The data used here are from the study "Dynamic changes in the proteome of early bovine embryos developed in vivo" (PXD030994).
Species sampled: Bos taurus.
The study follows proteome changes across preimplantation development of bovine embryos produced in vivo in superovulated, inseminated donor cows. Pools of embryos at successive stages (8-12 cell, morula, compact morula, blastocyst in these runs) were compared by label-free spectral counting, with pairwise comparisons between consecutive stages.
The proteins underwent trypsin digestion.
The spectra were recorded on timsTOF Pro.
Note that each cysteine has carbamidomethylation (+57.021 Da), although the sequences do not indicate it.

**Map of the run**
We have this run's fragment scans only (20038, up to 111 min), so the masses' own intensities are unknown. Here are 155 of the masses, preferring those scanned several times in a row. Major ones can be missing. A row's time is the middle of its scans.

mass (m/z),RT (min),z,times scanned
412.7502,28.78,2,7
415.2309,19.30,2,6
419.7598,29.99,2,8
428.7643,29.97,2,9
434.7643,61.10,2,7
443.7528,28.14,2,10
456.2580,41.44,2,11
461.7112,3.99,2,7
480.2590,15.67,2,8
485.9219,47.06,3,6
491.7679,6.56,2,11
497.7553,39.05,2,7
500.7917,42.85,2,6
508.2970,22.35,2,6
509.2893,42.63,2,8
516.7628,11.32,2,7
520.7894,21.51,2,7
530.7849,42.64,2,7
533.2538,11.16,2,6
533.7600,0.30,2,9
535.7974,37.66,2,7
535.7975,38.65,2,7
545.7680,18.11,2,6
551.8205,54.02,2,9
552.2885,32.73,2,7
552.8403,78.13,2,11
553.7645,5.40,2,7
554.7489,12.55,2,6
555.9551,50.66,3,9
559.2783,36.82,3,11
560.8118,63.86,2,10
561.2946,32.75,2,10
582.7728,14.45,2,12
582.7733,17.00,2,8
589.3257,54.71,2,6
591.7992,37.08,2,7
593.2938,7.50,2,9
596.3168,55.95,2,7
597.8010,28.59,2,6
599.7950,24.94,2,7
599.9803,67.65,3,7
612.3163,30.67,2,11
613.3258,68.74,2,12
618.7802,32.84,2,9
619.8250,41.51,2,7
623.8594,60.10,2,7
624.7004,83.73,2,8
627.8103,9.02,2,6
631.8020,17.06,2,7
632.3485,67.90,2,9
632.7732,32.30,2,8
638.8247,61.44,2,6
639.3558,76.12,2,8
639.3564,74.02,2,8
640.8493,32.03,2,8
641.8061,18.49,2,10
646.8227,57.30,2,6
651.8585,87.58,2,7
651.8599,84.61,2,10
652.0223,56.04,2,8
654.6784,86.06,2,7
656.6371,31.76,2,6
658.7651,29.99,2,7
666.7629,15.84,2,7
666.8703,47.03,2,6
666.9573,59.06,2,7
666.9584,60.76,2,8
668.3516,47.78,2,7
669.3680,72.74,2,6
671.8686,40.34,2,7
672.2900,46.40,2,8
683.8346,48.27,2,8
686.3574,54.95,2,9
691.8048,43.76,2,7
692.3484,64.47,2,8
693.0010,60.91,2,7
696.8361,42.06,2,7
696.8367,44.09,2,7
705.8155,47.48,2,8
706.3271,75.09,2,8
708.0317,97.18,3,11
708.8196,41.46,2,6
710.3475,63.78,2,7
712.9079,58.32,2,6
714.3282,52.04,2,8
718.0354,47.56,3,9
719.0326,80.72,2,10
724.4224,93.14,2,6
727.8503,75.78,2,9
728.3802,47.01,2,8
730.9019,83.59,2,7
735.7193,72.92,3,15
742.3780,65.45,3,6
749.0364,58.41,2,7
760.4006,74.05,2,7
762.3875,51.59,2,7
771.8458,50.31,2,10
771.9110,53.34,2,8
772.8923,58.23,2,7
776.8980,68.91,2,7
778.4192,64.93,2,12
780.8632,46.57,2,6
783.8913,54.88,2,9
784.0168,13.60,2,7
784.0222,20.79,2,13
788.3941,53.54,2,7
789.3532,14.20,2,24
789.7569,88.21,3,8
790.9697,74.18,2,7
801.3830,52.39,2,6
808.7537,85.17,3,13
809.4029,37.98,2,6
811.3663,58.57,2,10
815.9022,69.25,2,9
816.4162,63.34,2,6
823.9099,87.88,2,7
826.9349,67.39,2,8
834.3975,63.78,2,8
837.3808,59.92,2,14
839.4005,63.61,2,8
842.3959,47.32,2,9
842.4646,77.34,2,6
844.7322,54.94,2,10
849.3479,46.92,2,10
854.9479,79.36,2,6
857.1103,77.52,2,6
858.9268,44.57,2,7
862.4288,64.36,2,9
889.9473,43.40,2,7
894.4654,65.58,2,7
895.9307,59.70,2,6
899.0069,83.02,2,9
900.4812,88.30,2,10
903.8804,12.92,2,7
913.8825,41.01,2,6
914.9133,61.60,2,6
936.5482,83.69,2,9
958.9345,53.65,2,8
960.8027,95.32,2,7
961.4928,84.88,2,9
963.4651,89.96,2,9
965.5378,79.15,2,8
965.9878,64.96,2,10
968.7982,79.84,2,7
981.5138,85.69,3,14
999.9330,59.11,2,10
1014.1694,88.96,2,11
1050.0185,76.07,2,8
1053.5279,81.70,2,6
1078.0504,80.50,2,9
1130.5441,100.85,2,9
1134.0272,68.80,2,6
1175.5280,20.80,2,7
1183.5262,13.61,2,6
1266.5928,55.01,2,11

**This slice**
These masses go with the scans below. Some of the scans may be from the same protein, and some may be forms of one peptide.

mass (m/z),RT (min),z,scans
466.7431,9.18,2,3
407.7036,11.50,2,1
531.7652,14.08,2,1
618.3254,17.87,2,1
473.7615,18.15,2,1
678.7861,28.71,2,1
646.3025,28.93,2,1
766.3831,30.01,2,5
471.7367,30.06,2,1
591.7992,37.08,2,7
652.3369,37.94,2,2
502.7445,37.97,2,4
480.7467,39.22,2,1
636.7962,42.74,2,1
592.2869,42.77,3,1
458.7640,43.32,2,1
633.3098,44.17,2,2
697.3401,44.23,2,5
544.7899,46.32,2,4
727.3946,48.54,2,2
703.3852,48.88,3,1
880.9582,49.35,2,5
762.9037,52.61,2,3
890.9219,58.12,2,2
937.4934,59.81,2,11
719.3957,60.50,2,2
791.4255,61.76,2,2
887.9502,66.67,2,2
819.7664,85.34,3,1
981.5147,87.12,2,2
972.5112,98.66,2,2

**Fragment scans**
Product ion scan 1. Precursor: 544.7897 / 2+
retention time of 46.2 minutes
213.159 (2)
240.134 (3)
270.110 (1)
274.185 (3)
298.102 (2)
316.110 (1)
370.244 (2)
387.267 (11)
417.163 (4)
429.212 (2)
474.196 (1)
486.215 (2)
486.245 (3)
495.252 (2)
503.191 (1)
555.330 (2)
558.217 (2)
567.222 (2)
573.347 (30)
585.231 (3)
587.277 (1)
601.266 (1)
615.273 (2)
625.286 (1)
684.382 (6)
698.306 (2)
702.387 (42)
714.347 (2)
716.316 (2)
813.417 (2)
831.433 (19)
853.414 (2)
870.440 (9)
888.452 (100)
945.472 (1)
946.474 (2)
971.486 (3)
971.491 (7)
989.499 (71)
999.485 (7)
Putative peptide: VTGEEWLVR
Posterior probability: 0.99
Protein: Major vault protein (MVP, Q3SYU9)
Assignments:
mz,ion
888.452,y7
989.499,y8
702.387,y5
573.347,y4
831.433,y6
387.267,y3
870.440,y7-18
971.491,y8-18
684.382,y5-18
486.245,y8-18^2
274.185,y2
240.134,b3-18
429.212,EWL internal
370.244,y3-17
813.417,y6-18
298.102,GEE-18 internal
495.252,y8^2
213.159,LV internal
316.110,GEE internal

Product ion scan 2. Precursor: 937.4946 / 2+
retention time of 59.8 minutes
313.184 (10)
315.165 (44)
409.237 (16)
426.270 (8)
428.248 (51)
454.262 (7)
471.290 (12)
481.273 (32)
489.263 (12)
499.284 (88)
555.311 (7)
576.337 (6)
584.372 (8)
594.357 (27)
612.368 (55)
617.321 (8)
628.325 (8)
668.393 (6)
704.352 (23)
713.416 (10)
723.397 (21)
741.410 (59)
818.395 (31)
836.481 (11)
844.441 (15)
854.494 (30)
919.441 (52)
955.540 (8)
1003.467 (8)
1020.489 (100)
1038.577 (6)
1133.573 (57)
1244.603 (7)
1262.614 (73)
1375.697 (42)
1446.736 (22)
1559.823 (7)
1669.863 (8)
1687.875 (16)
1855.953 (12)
Putative peptide: SVQLAIEITTNSQEAAAK
Posterior probability: 0.99
Protein: a variant or close relative of Major vault protein (MVP, Q3SYU9)
Assignments:
mz,ion
1020.489,y10
499.284,b5
1262.614,y12
741.410,b7
1133.573,y11
612.368,b6
919.441,y9
428.248,b4
315.165,b3
1375.697,y13
481.273,b5-18
818.395,y8
854.494,b8
594.357,b6-18
704.352,y7
1446.736,y14
723.397,b7-18
1687.875,y16
844.441,y16^2
489.263,y5
471.290,a5
836.481,b8-18
313.184,QLA internal
713.416,a7
584.372,a6
1003.467,y10-17
617.321,y6
955.540,b9
1669.863,y16-18
426.270,QLAI internal
1244.603,y12-18
1559.823,y15
1038.577,b10-18

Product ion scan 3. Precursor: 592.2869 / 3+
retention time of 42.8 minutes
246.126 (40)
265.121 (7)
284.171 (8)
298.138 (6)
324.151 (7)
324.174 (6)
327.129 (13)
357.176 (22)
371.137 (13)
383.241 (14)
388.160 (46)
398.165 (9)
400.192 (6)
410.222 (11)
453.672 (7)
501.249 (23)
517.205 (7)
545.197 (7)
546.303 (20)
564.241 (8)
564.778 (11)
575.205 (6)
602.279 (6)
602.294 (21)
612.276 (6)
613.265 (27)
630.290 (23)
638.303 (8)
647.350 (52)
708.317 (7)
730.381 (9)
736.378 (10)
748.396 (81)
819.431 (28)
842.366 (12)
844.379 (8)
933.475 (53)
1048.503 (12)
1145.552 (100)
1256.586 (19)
Putative peptide: CINLEPDNATTYVHK
Posterior probability: 0.99
Protein: Mitochondrial import receptor subunit TOM70 (TOMM70, Q08E34)
Assignments:
mz,ion
1145.552,y10
748.396,y6
933.475,y8
647.350,y5
388.160,b3
246.126,a2
819.431,y7
613.265,b5-17
630.290,b5
501.249,b4
357.176,NLE internal
602.294,a5
546.303,y4
1256.586,y11-18
383.241,y3
371.137,b3-17
327.129,PDN internal
1048.503,y9
842.366,b7
410.222,y7^2
730.381,y6-18
398.165,PDNA internal
284.171,y2
324.174,y5^2
612.276,b5-18

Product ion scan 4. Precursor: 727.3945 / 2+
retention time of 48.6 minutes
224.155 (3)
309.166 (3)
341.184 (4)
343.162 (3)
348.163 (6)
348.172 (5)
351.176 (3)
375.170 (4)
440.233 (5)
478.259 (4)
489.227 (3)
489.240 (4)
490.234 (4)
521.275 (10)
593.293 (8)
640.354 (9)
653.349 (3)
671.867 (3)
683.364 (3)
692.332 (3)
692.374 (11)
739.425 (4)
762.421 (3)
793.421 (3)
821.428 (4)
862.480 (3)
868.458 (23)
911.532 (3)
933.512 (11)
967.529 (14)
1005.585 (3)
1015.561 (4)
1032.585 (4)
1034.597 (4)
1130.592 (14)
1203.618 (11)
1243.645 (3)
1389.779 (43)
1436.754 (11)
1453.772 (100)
Putative peptide: HIDLNVQLVQM(ox)K
Posterior probability: 0.90
Protein: NACHT, LRR and PYD domains-containing protein 5 (NLRP5, Q647I9)
Assignments:
mz,ion
1203.618,y10
933.512,b8
692.374,b6
521.275,y4
593.293,b5
348.163,b3-18
1032.585,b9
1015.561,b9-17
911.532,y8-64
762.421,y6
Another precursor seems to contribute: DPIYVEVSIHQR [z=2] - y3 440.233, y5 640.354, y6 739.425, y7 868.458, y8 967.529, y9 1130.592

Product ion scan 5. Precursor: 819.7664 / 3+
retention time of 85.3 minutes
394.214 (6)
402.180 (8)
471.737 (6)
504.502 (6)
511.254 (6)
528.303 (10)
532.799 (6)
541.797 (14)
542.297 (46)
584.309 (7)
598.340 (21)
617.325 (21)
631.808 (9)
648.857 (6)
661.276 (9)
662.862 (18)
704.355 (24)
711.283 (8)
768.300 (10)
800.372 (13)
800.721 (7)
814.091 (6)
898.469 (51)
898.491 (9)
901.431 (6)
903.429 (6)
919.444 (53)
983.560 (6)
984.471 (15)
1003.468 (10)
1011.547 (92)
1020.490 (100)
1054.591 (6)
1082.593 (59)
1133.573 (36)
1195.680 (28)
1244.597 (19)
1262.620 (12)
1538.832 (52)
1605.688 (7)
Compared with scan 2, the neutral mass is about 583.30 Da heavier. Shared peaks include that scan's y6, y7, y9, y10, y11 and y12. Shifted by that mass: that scan's b3 to 898.469 (b8 here), b4 to 1011.547 (b9 here), b5 to 1082.593 (b10 here), b6 to 1195.680 (b11 here), b9 to 1538.832 (b14 here).
Putative peptide: DALQRSVQLAIEITTNSQEAAAK
Posterior probability: 0.90
Protein: a variant or close relative of Major vault protein (MVP, Q3SYU9)
Assignments:
mz,ion
1020.490,y10
1011.547,b9
1082.593,b10
919.444,y9
1538.832,b14
898.469,b8
1133.573,y11
1195.680,b11
704.355,y7
598.340,b11^2
617.325,y6
1244.597,y12-18
662.862,b12^2
541.797,b10^2
800.372,y8-18
1262.620,y12
1003.468,y10-17
631.808,y12^2
584.309,b5
901.431,y9-18
983.560,a9
1054.591,a10
532.799,b10-18^2
814.091,prec-17^3

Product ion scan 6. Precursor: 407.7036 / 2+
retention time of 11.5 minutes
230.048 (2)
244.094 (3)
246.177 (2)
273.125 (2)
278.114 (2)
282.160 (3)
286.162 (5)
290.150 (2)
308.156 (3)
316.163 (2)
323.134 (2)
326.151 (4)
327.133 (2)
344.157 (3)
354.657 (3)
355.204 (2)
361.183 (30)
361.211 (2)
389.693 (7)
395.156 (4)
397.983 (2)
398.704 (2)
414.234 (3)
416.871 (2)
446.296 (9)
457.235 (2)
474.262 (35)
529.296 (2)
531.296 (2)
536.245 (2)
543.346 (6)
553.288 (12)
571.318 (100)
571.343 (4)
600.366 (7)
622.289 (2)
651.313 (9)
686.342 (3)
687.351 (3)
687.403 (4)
Putative peptide: QDPLADR
Posterior probability: 0.99
Protein: Major vault protein (MVP, Q3SYU9)
Assignments:
mz,ion
571.318,y5
474.262,y4
361.183,y3
286.162,y5^2
686.342,y6
344.157,y3-17
244.094,b2
273.125,y2-17
290.150,y2
622.289,b6-18
323.134,b3-18
398.704,prec-18^2
457.235,y4-17

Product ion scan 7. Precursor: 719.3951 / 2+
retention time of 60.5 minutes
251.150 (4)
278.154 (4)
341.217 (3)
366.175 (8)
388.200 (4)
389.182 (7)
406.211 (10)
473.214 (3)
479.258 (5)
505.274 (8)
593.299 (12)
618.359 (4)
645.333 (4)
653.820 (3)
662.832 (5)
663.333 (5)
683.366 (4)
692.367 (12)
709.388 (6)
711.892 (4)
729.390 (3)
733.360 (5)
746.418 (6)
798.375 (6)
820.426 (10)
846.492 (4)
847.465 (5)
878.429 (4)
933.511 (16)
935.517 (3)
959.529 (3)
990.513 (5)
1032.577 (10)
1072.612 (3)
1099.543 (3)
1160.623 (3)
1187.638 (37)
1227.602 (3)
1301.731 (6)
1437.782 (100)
Relative to scan 4, this peptide measures about 16.00 Da lighter. The peaks in common include that scan's b5, b6, b8 and b9. Shifted by that mass: scan 4's y4 to 505.274, y6 to 746.418, y10 to 1187.638.
Putative peptide: HIDLNVQLVQMK
Posterior probability: 0.99
Protein: NACHT, LRR and PYD domains-containing protein 5 (NLRP5, Q647I9)
Assignments:
mz,ion
1437.782,prec
1187.638,y10
933.511,b8
692.367,b6
593.299,b5
1032.577,b9
820.426,b7
406.211,y3
505.274,y4
366.175,b3
389.182,y3-17
746.418,y6
479.258,b4
618.359,y5
251.150,b2
388.200,y3-18
278.154,y2
729.390,y6-17
959.529,y8
1072.612,y9
341.217,VQL internal

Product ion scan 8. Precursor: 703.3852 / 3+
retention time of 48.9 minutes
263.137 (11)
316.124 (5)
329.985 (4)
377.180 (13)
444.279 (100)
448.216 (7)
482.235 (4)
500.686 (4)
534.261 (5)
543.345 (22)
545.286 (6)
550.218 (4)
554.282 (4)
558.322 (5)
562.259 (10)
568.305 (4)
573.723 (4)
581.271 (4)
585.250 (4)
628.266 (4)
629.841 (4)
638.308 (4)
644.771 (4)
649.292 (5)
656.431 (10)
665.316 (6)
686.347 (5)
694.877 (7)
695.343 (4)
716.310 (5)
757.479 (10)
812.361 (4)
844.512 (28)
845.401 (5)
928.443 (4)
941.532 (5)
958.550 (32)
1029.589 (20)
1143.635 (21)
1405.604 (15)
Putative peptide: unassigned
Seems to contain ions of: VYNANSTIVPSLK [z=2] - b2 263.137, b3 377.180, y4 444.279, b4 448.216, b5 562.259, b6 649.292, y6 656.431, y7 757.479, y8 844.512, y10 1029.589, y11 1143.635

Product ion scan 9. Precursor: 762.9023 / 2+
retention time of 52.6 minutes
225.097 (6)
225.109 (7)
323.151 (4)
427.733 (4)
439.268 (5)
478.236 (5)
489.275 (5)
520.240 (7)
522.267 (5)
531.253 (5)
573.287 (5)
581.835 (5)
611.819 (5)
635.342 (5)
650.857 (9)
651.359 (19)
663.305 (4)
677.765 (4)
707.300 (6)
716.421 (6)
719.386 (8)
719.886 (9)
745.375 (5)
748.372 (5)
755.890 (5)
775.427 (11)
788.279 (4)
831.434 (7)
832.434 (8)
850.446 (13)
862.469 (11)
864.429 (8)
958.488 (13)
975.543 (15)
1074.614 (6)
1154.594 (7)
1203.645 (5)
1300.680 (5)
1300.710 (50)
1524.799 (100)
Putative peptide: SHPEVISVFGEPVK
Posterior probability: 0.99
Protein: Mitochondrial import inner membrane translocase subunit Tim21 (TIMM21, Q3SZV6)
Assignments:
mz,ion
1524.799,prec
1300.710,y12
975.543,y9
862.469,y8
775.427,y7
719.886,y13^2 isotope
650.857,y12^2
719.386,y13^2
831.434,b8-18
1074.614,y10
225.097,b2
1203.645,y11

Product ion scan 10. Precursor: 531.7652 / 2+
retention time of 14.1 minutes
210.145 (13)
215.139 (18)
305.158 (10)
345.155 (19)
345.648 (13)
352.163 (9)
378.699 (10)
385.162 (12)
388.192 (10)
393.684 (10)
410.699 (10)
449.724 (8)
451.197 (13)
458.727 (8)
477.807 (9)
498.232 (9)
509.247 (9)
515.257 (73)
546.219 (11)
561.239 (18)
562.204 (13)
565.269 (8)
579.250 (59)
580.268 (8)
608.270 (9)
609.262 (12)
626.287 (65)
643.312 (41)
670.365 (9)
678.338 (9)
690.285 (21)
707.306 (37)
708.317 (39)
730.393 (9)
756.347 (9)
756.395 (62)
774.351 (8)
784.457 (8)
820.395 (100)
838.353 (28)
Putative peptide: ELLQQM(ox)ER
Posterior probability: 0.85
Protein: Glutathione S-transferase LANCL1 (LANCL1, F1MVX2)
Assignments:
mz,ion
820.395,y6
756.395,y6-64
579.250,y4
643.312,y5-64
707.306,y5
690.285,y5-17
345.155,y5-18^2
561.239,y4-18
215.139,a2
345.648,y5-17^2
451.197,y3
410.699,y6^2
378.699,y6-64^2
458.727,y7-17^2

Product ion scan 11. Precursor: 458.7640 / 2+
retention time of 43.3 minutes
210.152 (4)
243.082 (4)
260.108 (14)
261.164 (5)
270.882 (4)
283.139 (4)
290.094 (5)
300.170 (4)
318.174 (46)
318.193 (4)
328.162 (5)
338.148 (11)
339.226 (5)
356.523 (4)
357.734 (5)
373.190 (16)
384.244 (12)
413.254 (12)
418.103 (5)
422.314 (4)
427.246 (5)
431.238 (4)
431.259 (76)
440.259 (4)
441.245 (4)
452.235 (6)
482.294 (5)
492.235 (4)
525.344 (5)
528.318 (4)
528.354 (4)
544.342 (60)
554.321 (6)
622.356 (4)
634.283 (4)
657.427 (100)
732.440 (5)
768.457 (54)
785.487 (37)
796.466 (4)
Putative peptide: MQLLLGGGK
Posterior probability: 0.99
Protein: NACHT, LRR and PYD domains-containing protein 5 (NLRP5, Q647I9)
Assignments:
mz,ion
657.427,y7
431.259,y5
544.342,y6
768.457,y8-17
318.174,y4
785.487,y8
373.190,b3
260.108,b2
243.082,b2-17

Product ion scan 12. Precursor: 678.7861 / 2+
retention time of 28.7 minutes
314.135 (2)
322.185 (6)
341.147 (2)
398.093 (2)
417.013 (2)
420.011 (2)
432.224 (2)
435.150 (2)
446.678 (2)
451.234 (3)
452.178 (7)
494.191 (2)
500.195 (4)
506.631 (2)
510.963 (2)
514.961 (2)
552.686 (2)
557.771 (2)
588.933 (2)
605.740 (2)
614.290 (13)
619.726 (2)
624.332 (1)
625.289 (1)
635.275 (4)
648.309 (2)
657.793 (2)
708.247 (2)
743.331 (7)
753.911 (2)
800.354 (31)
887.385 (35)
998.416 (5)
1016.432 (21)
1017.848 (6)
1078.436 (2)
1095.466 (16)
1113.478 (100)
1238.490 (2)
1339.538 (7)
Putative peptide: ENPESGEYEFR
Posterior probability: 0.99
Protein: Mitochondrial import inner membrane translocase subunit Tim21 (TIMM21, Q3SZV6)
Assignments:
mz,ion
1113.478,y9
887.385,y7
800.354,y6
1016.432,y8
1095.466,y9-18
614.290,y4
743.331,y5
452.178,b4-18
322.185,y2
998.416,y8-18
500.195,PESGE internal
451.234,y3
341.147,b3
314.135,PES internal

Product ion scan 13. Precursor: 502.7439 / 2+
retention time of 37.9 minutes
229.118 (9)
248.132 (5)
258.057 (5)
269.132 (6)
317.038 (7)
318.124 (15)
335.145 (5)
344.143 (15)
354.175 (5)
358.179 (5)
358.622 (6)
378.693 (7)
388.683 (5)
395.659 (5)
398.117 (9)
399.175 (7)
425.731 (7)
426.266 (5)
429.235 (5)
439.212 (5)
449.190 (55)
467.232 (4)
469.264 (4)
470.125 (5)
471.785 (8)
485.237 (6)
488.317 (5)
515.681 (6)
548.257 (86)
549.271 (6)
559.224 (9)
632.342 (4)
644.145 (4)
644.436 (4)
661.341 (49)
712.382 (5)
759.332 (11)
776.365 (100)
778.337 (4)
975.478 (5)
Putative peptide: DLDLVNCR
Posterior probability: 0.99
Protein: NACHT, LRR and PYD domains-containing protein 5 (NLRP5, Q647I9)
Assignments:
mz,ion
776.365,y6
548.257,y4
449.190,y3
661.341,y5
344.143,b3
318.124,y2-17
229.118,b2
388.683,y6^2
335.145,y2
439.212,b4-18

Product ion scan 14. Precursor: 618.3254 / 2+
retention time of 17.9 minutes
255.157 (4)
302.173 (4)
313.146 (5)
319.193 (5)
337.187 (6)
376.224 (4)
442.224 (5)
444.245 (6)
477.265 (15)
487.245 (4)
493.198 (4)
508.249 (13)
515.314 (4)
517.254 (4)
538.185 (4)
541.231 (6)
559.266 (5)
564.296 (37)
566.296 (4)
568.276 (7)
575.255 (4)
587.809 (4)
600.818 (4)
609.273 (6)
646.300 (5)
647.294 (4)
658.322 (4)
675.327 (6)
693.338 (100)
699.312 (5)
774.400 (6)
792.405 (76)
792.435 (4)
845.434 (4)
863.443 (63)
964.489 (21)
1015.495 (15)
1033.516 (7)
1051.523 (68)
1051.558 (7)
Putative peptide: ALSTAVESTGTAK
Posterior probability: 0.99
Protein: Major vault protein (MVP, Q3SYU9)
Assignments:
mz,ion
693.338,y7
792.405,y8
1051.523,y11
863.443,y9
564.296,y6
964.489,y10
477.265,y5
1033.516,y11-18
774.400,y8-18
675.327,y7-18
444.245,b5
319.193,y3
302.173,y3-17
517.254,y11-18^2
845.434,y9-18

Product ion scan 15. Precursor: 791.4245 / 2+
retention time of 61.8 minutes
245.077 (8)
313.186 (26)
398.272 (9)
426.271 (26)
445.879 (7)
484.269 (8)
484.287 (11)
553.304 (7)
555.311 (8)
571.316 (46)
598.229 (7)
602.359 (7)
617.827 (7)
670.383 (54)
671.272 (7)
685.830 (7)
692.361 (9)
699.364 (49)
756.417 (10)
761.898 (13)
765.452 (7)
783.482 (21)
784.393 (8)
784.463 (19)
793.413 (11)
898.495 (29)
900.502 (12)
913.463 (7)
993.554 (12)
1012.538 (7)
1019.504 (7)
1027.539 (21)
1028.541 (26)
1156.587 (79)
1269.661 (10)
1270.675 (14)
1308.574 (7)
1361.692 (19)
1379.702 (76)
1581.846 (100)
Putative peptide: ALQLEEDIVSVTHK
Posterior probability: 0.99
Protein: Tax1-binding protein 1 homolog (TAX1BP1, Q2KJE0)
Assignments:
mz,ion
1581.846,prec
1156.587,y10
1379.702,y12-18
670.383,y6
699.364,y12^2
571.316,y5
898.495,y8
313.186,b3
426.271,b4
1028.541,y9 isotope
1027.539,y9
1270.675,y11 isotope
484.287,y4
1269.661,y11
398.272,a4
555.311,b5
245.077,ED internal
553.304,y5-18
765.452,y7-18

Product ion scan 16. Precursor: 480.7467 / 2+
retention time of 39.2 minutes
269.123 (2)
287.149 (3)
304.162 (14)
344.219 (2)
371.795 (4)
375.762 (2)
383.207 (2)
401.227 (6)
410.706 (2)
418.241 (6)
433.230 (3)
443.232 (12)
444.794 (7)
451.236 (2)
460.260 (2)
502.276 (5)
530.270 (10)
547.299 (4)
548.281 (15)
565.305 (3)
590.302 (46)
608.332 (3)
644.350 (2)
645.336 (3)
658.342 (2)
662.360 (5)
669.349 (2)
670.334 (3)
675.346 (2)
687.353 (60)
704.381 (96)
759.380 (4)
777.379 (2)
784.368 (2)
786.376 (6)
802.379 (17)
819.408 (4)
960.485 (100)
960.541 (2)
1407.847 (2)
Putative peptide: (ac)-VDPFRER
Posterior probability: 0.99
Protein: Bcl-2-like protein 10 (BCL2L10, E1B9B3)
Assignments:
mz,ion
960.485,prec
704.381,y5
687.353,y5-17
590.302,y4-17
802.379,y6-17
304.162,y2
443.232,y3-17
530.270,PFRE internal
401.227,PFR internal
786.376,b6
819.408,y6
460.260,y3

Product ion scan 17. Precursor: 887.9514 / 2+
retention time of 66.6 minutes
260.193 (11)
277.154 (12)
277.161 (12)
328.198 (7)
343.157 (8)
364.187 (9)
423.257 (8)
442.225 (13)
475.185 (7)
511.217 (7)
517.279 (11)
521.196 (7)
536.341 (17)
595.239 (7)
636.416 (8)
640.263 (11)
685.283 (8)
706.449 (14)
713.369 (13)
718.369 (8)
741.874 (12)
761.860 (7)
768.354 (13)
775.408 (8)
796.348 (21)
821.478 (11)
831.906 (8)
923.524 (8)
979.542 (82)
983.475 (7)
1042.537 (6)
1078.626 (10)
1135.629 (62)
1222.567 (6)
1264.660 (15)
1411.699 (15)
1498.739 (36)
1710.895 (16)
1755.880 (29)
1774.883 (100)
Putative peptide: LYSM(ox)EGVGTDAVIYLK
Posterior probability: 0.99
Protein: Protein-serine/threonine kinase (PDK3, A6QLG3)
Assignments:
mz,ion
1774.883,prec
979.542,y9
1135.629,y11
1498.739,y14
796.348,b7
536.341,y4
1264.660,y12
1411.699,y13
706.449,y6
768.354,a7
277.154,b2
260.193,y2
640.263,b5
821.478,y7
1078.626,y10
364.187,b3
343.157,EGVG internal
423.257,y3
511.217,b4

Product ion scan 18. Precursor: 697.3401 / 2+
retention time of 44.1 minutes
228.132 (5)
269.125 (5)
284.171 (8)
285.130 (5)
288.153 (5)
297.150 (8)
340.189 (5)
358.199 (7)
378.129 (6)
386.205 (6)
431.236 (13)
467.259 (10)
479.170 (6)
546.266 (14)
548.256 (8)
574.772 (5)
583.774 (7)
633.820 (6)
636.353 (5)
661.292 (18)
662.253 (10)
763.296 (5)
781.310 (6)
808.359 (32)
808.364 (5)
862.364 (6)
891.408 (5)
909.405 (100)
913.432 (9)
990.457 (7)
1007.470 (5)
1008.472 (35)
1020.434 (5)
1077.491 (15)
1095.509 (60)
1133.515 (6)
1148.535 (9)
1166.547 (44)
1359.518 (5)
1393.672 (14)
Putative peptide: GAVASVTFDDFHK
Posterior probability: 0.99
Protein: Major vault protein (MVP, Q3SYU9)
Assignments:
mz,ion
909.405,y7
1095.509,y9
1166.547,y10
1008.472,y8
661.292,y5
1077.491,y9-18
546.266,y4
1393.672,prec
431.236,y3
467.259,b6-18
1148.535,y10-18
284.171,y2
548.256,y9^2
990.457,y8-18
583.774,y10^2
378.129,FDD internal
386.205,b5
808.364,y6
891.408,y7-18
288.153,SVT internal
228.132,b3
574.772,y10-18^2

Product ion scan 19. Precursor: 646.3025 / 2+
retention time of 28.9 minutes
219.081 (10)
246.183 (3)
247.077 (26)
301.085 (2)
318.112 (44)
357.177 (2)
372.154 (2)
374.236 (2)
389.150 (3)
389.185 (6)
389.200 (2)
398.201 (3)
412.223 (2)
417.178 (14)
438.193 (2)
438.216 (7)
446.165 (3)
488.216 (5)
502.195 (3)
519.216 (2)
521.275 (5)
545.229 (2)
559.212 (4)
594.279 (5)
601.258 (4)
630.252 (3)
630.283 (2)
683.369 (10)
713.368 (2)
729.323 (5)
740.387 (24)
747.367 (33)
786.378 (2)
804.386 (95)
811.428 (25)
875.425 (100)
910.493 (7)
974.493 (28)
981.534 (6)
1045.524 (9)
Putative peptide: DMAVAGPEM(ox)QVK
Posterior probability: 0.99
Protein: Major vault protein (MVP, Q3SYU9)
Assignments:
mz,ion
875.425,y8
804.386,y7
318.112,b3
747.367,y6
974.493,y9
247.077,b2
811.428,y8-64
740.387,y7-64
417.178,b4
683.369,y6-64
219.081,a2
1045.524,y10
910.493,y9-64
438.216,y8^2
981.534,y10-64
389.185,a4
521.275,y4
488.216,b5
601.258,PEM(ox)QV internal
246.183,y2
502.195,PEM(ox)Q internal
374.236,y3
545.229,b6
786.378,y7-18

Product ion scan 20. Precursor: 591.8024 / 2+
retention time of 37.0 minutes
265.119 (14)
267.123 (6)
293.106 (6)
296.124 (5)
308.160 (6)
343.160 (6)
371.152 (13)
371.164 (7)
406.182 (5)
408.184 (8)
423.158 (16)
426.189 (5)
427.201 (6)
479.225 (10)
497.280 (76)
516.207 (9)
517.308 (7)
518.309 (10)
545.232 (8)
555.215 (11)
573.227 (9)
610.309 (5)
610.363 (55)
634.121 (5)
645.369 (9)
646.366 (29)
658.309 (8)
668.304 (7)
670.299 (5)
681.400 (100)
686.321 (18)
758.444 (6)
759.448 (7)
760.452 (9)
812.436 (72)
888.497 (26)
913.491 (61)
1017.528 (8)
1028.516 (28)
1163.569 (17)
Putative peptide: GPDTMALPQPR
Posterior probability: 0.99
Protein: Major vault protein (MVP, Q3SYU9)
Assignments:
mz,ion
681.400,y6
497.280,y4
812.436,y7
913.491,y8
610.363,y5
1028.516,y9
686.321,b7
371.152,b4
555.215,b6-18
516.207,PDTMA internal
573.227,b6
545.232,a6
668.304,b7-18
343.160,a4

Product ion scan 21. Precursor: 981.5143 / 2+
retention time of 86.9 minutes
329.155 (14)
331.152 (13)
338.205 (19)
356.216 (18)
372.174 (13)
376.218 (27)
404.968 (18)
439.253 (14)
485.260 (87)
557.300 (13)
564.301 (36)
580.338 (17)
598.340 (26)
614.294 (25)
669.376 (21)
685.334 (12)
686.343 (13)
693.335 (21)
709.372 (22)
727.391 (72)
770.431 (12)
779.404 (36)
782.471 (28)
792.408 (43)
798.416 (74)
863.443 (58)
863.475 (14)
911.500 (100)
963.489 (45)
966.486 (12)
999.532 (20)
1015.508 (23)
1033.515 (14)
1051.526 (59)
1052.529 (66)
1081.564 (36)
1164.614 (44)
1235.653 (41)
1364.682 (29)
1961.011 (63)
Against scan 14, the neutral mass is about 726.38 Da heavier. Shared peaks include that scan's y6, y7, y8, y9 and y11.
Putative peptide: ELLELEALSTAVESTGTAK
Posterior probability: 0.99
Protein: Major vault protein (MVP, Q3SYU9)
Assignments:
mz,ion
911.500,b8
485.260,b4
798.416,b7
727.391,b6
1052.529,y11 isotope
1051.526,y11
863.443,y9
1164.614,y12
792.408,y8
1235.653,y13
564.301,y6
1081.564,b10-18
1364.682,y14
376.218,y4
598.340,b5
709.372,b6-18
693.335,y7
338.205,b3-18
356.216,b3
580.338,b5-18
1033.515,y11-18
372.174,ELE internal
770.431,a7

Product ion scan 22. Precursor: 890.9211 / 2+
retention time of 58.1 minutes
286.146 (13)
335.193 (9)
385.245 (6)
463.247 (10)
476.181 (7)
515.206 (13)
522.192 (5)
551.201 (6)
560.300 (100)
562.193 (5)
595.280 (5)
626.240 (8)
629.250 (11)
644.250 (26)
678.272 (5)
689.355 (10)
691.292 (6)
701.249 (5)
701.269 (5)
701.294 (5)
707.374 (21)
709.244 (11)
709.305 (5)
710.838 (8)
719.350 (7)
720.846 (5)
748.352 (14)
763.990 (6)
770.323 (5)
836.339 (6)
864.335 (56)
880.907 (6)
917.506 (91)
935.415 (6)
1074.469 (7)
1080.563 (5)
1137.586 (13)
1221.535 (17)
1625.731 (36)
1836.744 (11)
Putative peptide: GVEGDGEGYPLFPQSTK
Posterior probability: 0.99
Protein: NACHT, LRR and PYD domains-containing protein 5 (NLRP5, Q647I9)
Assignments:
mz,ion
560.300,y5
917.506,y8
864.335,b9
644.250,b7
707.374,y6
1221.535,b12
748.352,y14^2
515.206,b6
1137.586,y10
463.247,y4
689.355,y6-18
335.193,y3
710.838,y13-18^2
626.240,b7-18
1074.469,b11
836.339,a9
1080.563,y9
701.269,b8

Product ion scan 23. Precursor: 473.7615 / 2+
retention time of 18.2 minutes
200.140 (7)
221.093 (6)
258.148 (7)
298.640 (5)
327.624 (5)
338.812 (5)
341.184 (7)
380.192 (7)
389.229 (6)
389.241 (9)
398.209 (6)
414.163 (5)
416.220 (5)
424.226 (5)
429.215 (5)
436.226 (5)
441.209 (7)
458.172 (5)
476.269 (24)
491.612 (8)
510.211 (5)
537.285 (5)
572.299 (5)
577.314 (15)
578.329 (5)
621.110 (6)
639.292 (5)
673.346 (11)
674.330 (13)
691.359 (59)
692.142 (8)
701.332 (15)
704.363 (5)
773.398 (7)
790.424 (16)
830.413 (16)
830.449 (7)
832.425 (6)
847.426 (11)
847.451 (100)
Putative peptide: VGVNTSLEK
Posterior probability: 0.99
Protein: TRPM8 channel-associated factor 2 (TCAF2, A6QLU7)
Assignments:
mz,ion
847.451,y8
691.359,y6
476.269,y4
790.424,y7
830.413,y8-17
577.314,y5
674.330,y6-17
673.346,y6-18
389.241,y3
773.398,y7-17
258.148,y2-18
424.226,y8^2

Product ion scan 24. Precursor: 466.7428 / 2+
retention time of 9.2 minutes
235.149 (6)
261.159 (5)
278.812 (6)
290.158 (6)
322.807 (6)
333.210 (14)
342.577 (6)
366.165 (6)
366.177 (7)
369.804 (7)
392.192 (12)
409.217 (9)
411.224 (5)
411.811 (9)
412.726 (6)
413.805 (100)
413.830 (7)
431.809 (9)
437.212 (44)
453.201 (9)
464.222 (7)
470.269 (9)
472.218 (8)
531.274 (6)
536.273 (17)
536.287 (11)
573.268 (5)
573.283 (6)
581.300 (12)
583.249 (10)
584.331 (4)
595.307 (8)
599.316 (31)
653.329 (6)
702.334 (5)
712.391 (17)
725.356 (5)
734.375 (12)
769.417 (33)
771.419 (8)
Putative peptide: YGLEHVSK
Posterior probability: 0.99
Protein: Alpha-L-iduronidase (IDUA, E1BDR2)
Assignments:
mz,ion
437.212,GLEH internal
769.417,y7
599.316,y5
712.391,y6
333.210,y3
581.300,y5-18
470.269,y4
366.177,EHV internal

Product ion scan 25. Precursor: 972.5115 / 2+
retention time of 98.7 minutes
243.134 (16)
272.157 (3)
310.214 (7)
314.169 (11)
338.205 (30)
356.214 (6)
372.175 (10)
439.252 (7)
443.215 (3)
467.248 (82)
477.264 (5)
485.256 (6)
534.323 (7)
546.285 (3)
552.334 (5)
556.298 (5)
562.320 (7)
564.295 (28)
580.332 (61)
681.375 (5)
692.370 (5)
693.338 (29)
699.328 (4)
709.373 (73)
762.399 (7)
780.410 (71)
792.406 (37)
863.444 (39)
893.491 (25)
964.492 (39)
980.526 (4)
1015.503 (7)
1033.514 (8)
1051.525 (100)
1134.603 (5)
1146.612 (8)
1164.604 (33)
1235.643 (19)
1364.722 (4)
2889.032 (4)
Putative peptide: ELLELE(-h2o)ALSTAVESTGTAK
Posterior probability: 0.45
Other candidates: ELLE(-h2o)LEALSTAVESTGTAK [0.30]
The fragments leave the site open.
Protein: Major vault protein (MVP, Q3SYU9), if the peptide is right
Assignments, assuming the first:
mz,ion
1051.525,y11
467.248,b4-18
709.373,b6
780.410,b7
580.332,b5-18
964.492,y10
863.444,y9
792.406,y8
1164.604,y12
338.205,b3-18
693.338,y7
564.295,y6
893.491,b8
1235.643,y13
243.134,b2
1033.514,y11-18
762.399,b7-18
485.256,b4
356.214,b3
477.264,y5
681.375,a6
1134.603,b11-18
980.526,b9
546.285,y6-18
272.157,ALS internal

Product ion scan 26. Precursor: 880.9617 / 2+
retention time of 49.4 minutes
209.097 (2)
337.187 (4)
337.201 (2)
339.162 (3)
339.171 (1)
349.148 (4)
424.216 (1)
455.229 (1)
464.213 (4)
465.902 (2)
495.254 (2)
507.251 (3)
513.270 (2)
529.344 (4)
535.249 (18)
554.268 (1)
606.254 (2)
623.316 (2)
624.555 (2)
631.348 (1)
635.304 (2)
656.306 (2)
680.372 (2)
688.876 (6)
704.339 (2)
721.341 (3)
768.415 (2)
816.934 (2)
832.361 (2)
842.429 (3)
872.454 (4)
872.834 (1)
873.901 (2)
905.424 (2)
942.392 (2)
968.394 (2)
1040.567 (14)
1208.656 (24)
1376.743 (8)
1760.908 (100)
Putative peptide: EPGTPAPAPSTPEAAVLR
Posterior probability: 0.90
Protein: Bcl-2-like protein 10 (BCL2L10, E1B9B3)
Assignments:
mz,ion
1760.908,prec
1208.656,y12
535.249,b6-18
1040.567,y10
1376.743,y14
688.876,y14^2
529.344,y5
337.187,PAPA internal
464.213,b5-18
721.341,b8
905.424,b10
424.216,PGTPA internal
631.348,y13-18^2

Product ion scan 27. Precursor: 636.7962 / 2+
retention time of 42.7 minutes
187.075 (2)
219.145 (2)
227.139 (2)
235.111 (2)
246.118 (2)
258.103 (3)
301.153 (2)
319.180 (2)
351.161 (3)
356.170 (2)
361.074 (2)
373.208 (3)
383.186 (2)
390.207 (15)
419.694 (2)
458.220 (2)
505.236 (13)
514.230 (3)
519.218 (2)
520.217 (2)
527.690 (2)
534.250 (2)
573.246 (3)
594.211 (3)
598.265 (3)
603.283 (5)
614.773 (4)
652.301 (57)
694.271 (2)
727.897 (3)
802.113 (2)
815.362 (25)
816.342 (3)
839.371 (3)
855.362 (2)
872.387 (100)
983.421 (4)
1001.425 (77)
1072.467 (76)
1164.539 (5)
Putative peptide: SLAEGYFDSAGR
Posterior probability: 0.99
Protein: Glutathione S-transferase LANCL1 (LANCL1, F1MVX2)
Assignments:
mz,ion
872.387,y8
1001.425,y9
1072.467,y10
652.301,y6
815.362,y7
390.207,y4
505.236,y5
983.421,y9-18
383.186,b4-18
855.362,y8-17
458.220,b5

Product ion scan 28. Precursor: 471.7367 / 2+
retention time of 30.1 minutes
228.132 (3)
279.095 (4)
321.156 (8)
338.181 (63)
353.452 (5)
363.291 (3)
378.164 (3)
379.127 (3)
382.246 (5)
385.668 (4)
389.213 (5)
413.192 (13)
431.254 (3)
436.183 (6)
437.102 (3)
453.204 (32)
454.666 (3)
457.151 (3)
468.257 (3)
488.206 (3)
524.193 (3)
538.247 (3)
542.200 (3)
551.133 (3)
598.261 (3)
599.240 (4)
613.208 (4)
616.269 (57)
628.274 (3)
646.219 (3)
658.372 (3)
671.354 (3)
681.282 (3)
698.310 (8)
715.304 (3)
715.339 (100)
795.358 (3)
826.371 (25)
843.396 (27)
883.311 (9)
Putative peptide: VQVYDYR
Posterior probability: 0.99
Protein: Major vault protein (MVP, Q3SYU9)
Assignments:
mz,ion
715.339,y5
338.181,y2
616.269,y4
453.204,y3
843.396,y6
826.371,y6-17
413.192,y6-18^2
698.310,y5-17
321.156,y2-17
436.183,y3-17
599.240,y4-17
279.095,YD internal
228.132,b2
378.164,VYD internal
598.261,y4-18

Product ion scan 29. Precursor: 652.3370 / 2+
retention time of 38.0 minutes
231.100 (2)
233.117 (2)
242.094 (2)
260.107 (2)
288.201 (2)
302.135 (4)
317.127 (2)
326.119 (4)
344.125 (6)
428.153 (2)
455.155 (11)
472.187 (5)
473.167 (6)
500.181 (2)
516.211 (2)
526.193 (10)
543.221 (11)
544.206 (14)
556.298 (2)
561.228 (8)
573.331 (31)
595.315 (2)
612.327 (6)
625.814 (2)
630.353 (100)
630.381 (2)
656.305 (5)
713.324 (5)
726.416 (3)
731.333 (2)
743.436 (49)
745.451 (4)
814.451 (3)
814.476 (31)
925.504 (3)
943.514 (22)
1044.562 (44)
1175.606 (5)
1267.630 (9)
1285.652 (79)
Putative peptide: QMTEALGPSTIR
Posterior probability: 0.99
Protein: Major vault protein (MVP, Q3SYU9)
Assignments:
mz,ion
630.353,y6
743.436,y7
1044.562,y10
814.476,y8
573.331,y5
943.514,y9
544.206,b5-17
543.221,b5-18
561.228,b5
473.167,b4-17
344.125,b3-17
656.305,b6-18
1175.606,y11
713.324,b7-18
472.187,b4-18
302.135,TEA internal
925.504,y9-18
726.416,y7-17
242.094,b2-18
260.107,b2
288.201,y2
731.333,b7

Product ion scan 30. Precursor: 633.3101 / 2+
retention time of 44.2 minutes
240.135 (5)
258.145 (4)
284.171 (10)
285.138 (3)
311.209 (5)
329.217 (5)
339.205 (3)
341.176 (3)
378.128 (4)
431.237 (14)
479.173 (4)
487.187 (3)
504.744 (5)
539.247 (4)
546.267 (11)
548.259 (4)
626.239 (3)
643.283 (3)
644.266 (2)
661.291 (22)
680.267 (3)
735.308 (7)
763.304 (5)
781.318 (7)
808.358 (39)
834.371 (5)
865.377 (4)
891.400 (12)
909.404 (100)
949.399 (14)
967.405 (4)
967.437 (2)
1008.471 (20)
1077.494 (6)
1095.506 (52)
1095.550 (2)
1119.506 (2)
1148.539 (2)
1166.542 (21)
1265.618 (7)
Against scan 18, this peptide measures about 128.06 Da lighter. Shared peaks include scan 18's y4, y5, y6, y7, y8, y9, y9^2 and y10. Moved by the same mass: that scan's b5 to 258.145 (b3 here).
Putative peptide: VASVTFDDFHK
Posterior probability: 0.99
Protein: Major vault protein (MVP, Q3SYU9)
Assignments:
mz,ion
909.404,y7
1095.506,y9
808.358,y6
661.291,y5
1166.542,y10
1008.471,y8
431.237,y3
891.400,y7-18
546.267,y4
284.171,y2
1265.618,prec
1077.494,y9-18
240.135,b3-18
504.744,y8^2
539.247,y9-18^2
548.259,y9^2
378.128,FDD internal
479.173,TFDD internal
258.145,b3
643.283,y5-18
339.205,b4-18
1148.539,y10-18
644.266,y5-17
1119.506,b10

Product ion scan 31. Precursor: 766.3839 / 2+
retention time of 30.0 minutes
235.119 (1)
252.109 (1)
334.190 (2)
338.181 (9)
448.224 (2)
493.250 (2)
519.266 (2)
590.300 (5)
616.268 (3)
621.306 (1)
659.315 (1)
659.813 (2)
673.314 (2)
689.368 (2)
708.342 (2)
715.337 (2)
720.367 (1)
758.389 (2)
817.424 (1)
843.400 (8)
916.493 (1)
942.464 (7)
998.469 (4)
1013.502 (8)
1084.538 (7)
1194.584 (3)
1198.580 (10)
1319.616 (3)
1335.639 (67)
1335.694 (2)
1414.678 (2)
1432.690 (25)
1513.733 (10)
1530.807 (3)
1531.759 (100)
Relative to scan 28, this peptide measures about 589.29 Da heavier. The peaks in common include scan 28's y2, y4, y5 and y6. Moved by the same mass: that scan's b2 to 817.424 (b8 here).
Putative peptide: VPHNAAVQVYDYR
Posterior probability: 0.99
Protein: Major vault protein (MVP, Q3SYU9)
Assignments:
mz,ion
1531.759,prec
1335.639,y11
1432.690,y12
1198.580,y10
338.181,y2
843.400,y6
1013.502,y8
942.464,y7
1084.538,y9
590.300,b6
1194.584,b11
616.268,y4
659.813,y11-17^2
334.190,b3
1414.678,y12-18
519.266,b5
689.368,b7
715.337,y5
708.342,y12-17^2
448.224,b4
659.315,y11-18^2
817.424,b8
916.493,b9
252.109,HN internal
235.119,PH internal

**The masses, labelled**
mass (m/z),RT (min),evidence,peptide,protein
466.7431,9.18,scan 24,YGLEHVSK,IDUA
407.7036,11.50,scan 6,QDPLADR,MVP
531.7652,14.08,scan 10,ELLQQM(ox)ER,LANCL1
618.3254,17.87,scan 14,ALSTAVESTGTAK,MVP
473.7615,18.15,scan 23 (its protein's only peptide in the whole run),VGVNTSLEK,TCAF2 (rests on one peptide)
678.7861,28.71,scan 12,ENPESGEYEFR,TIMM21
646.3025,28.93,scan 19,DMAVAGPEM(ox)QVK,MVP
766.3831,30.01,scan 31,VPHNAAVQVYDYR,MVP
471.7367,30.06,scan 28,VQVYDYR,MVP
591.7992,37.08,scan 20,GPDTMALPQPR,MVP
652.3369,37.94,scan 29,QMTEALGPSTIR,MVP
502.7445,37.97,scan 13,DLDLVNCR,NLRP5
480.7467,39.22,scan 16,(ac)-VDPFRER,BCL2L10
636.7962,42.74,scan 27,SLAEGYFDSAGR,LANCL1
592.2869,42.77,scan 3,CINLEPDNATTYVHK,TOMM70
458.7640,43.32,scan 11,MQLLLGGGK,NLRP5
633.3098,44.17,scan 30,VASVTFDDFHK,MVP
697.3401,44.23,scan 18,GAVASVTFDDFHK,MVP
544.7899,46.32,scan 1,VTGEEWLVR,MVP
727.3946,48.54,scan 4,HIDLNVQLVQM(ox)K,NLRP5
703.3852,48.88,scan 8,unknown,-
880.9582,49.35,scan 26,EPGTPAPAPSTPEAAVLR,BCL2L10
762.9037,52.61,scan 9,SHPEVISVFGEPVK,TIMM21
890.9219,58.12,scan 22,GVEGDGEGYPLFPQSTK,NLRP5
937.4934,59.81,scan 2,SVQLAIEITTNSQEAAAK,a variant or close relative of MVP
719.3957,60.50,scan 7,HIDLNVQLVQMK,NLRP5
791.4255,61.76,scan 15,ALQLEEDIVSVTHK,TAX1BP1
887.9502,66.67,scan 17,LYSM(ox)EGVGTDAVIYLK,PDK3
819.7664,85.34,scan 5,DALQRSVQLAIEITTNSQEAAAK,a variant or close relative of MVP
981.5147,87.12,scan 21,ELLELEALSTAVESTGTAK,MVP
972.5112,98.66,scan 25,ELLELE(-h2o)ALSTAVESTGTAK (only a guess),"MVP, if the peptide is right"

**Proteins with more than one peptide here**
- Scans 1, 2, 5, 6, 14, 18, 19, 20, 21, 28, 29, 30 and 31: 13 peptides of Major vault protein (MVP, Q3SYU9) or of its close relatives. Scan 25 may belong here too.
- Scans 4, 7, 11, 13 and 22: 4 peptides of NACHT, LRR and PYD domains-containing protein 5 (NLRP5, Q647I9). These scans cover residues 339-347, 501-517, 524-535 and 940-947 of its 1098 residues.
- Scans 9 and 12: 2 peptides of Mitochondrial import inner membrane translocase subunit Tim21 (TIMM21, Q3SZV6). These scans cover residues 151-164 and 214-224 of its 244 residues.
- Scans 10 and 27: 2 peptides of Glutathione S-transferase LANCL1 (LANCL1, F1MVX2). These scans cover residues 16-27 and 42-49 of its 399 residues.
- Scans 16 and 26: 2 peptides of Bcl-2-like protein 10 (BCL2L10, E1B9B3). These scans cover residues 26-32 and 47-64 of its 232 residues.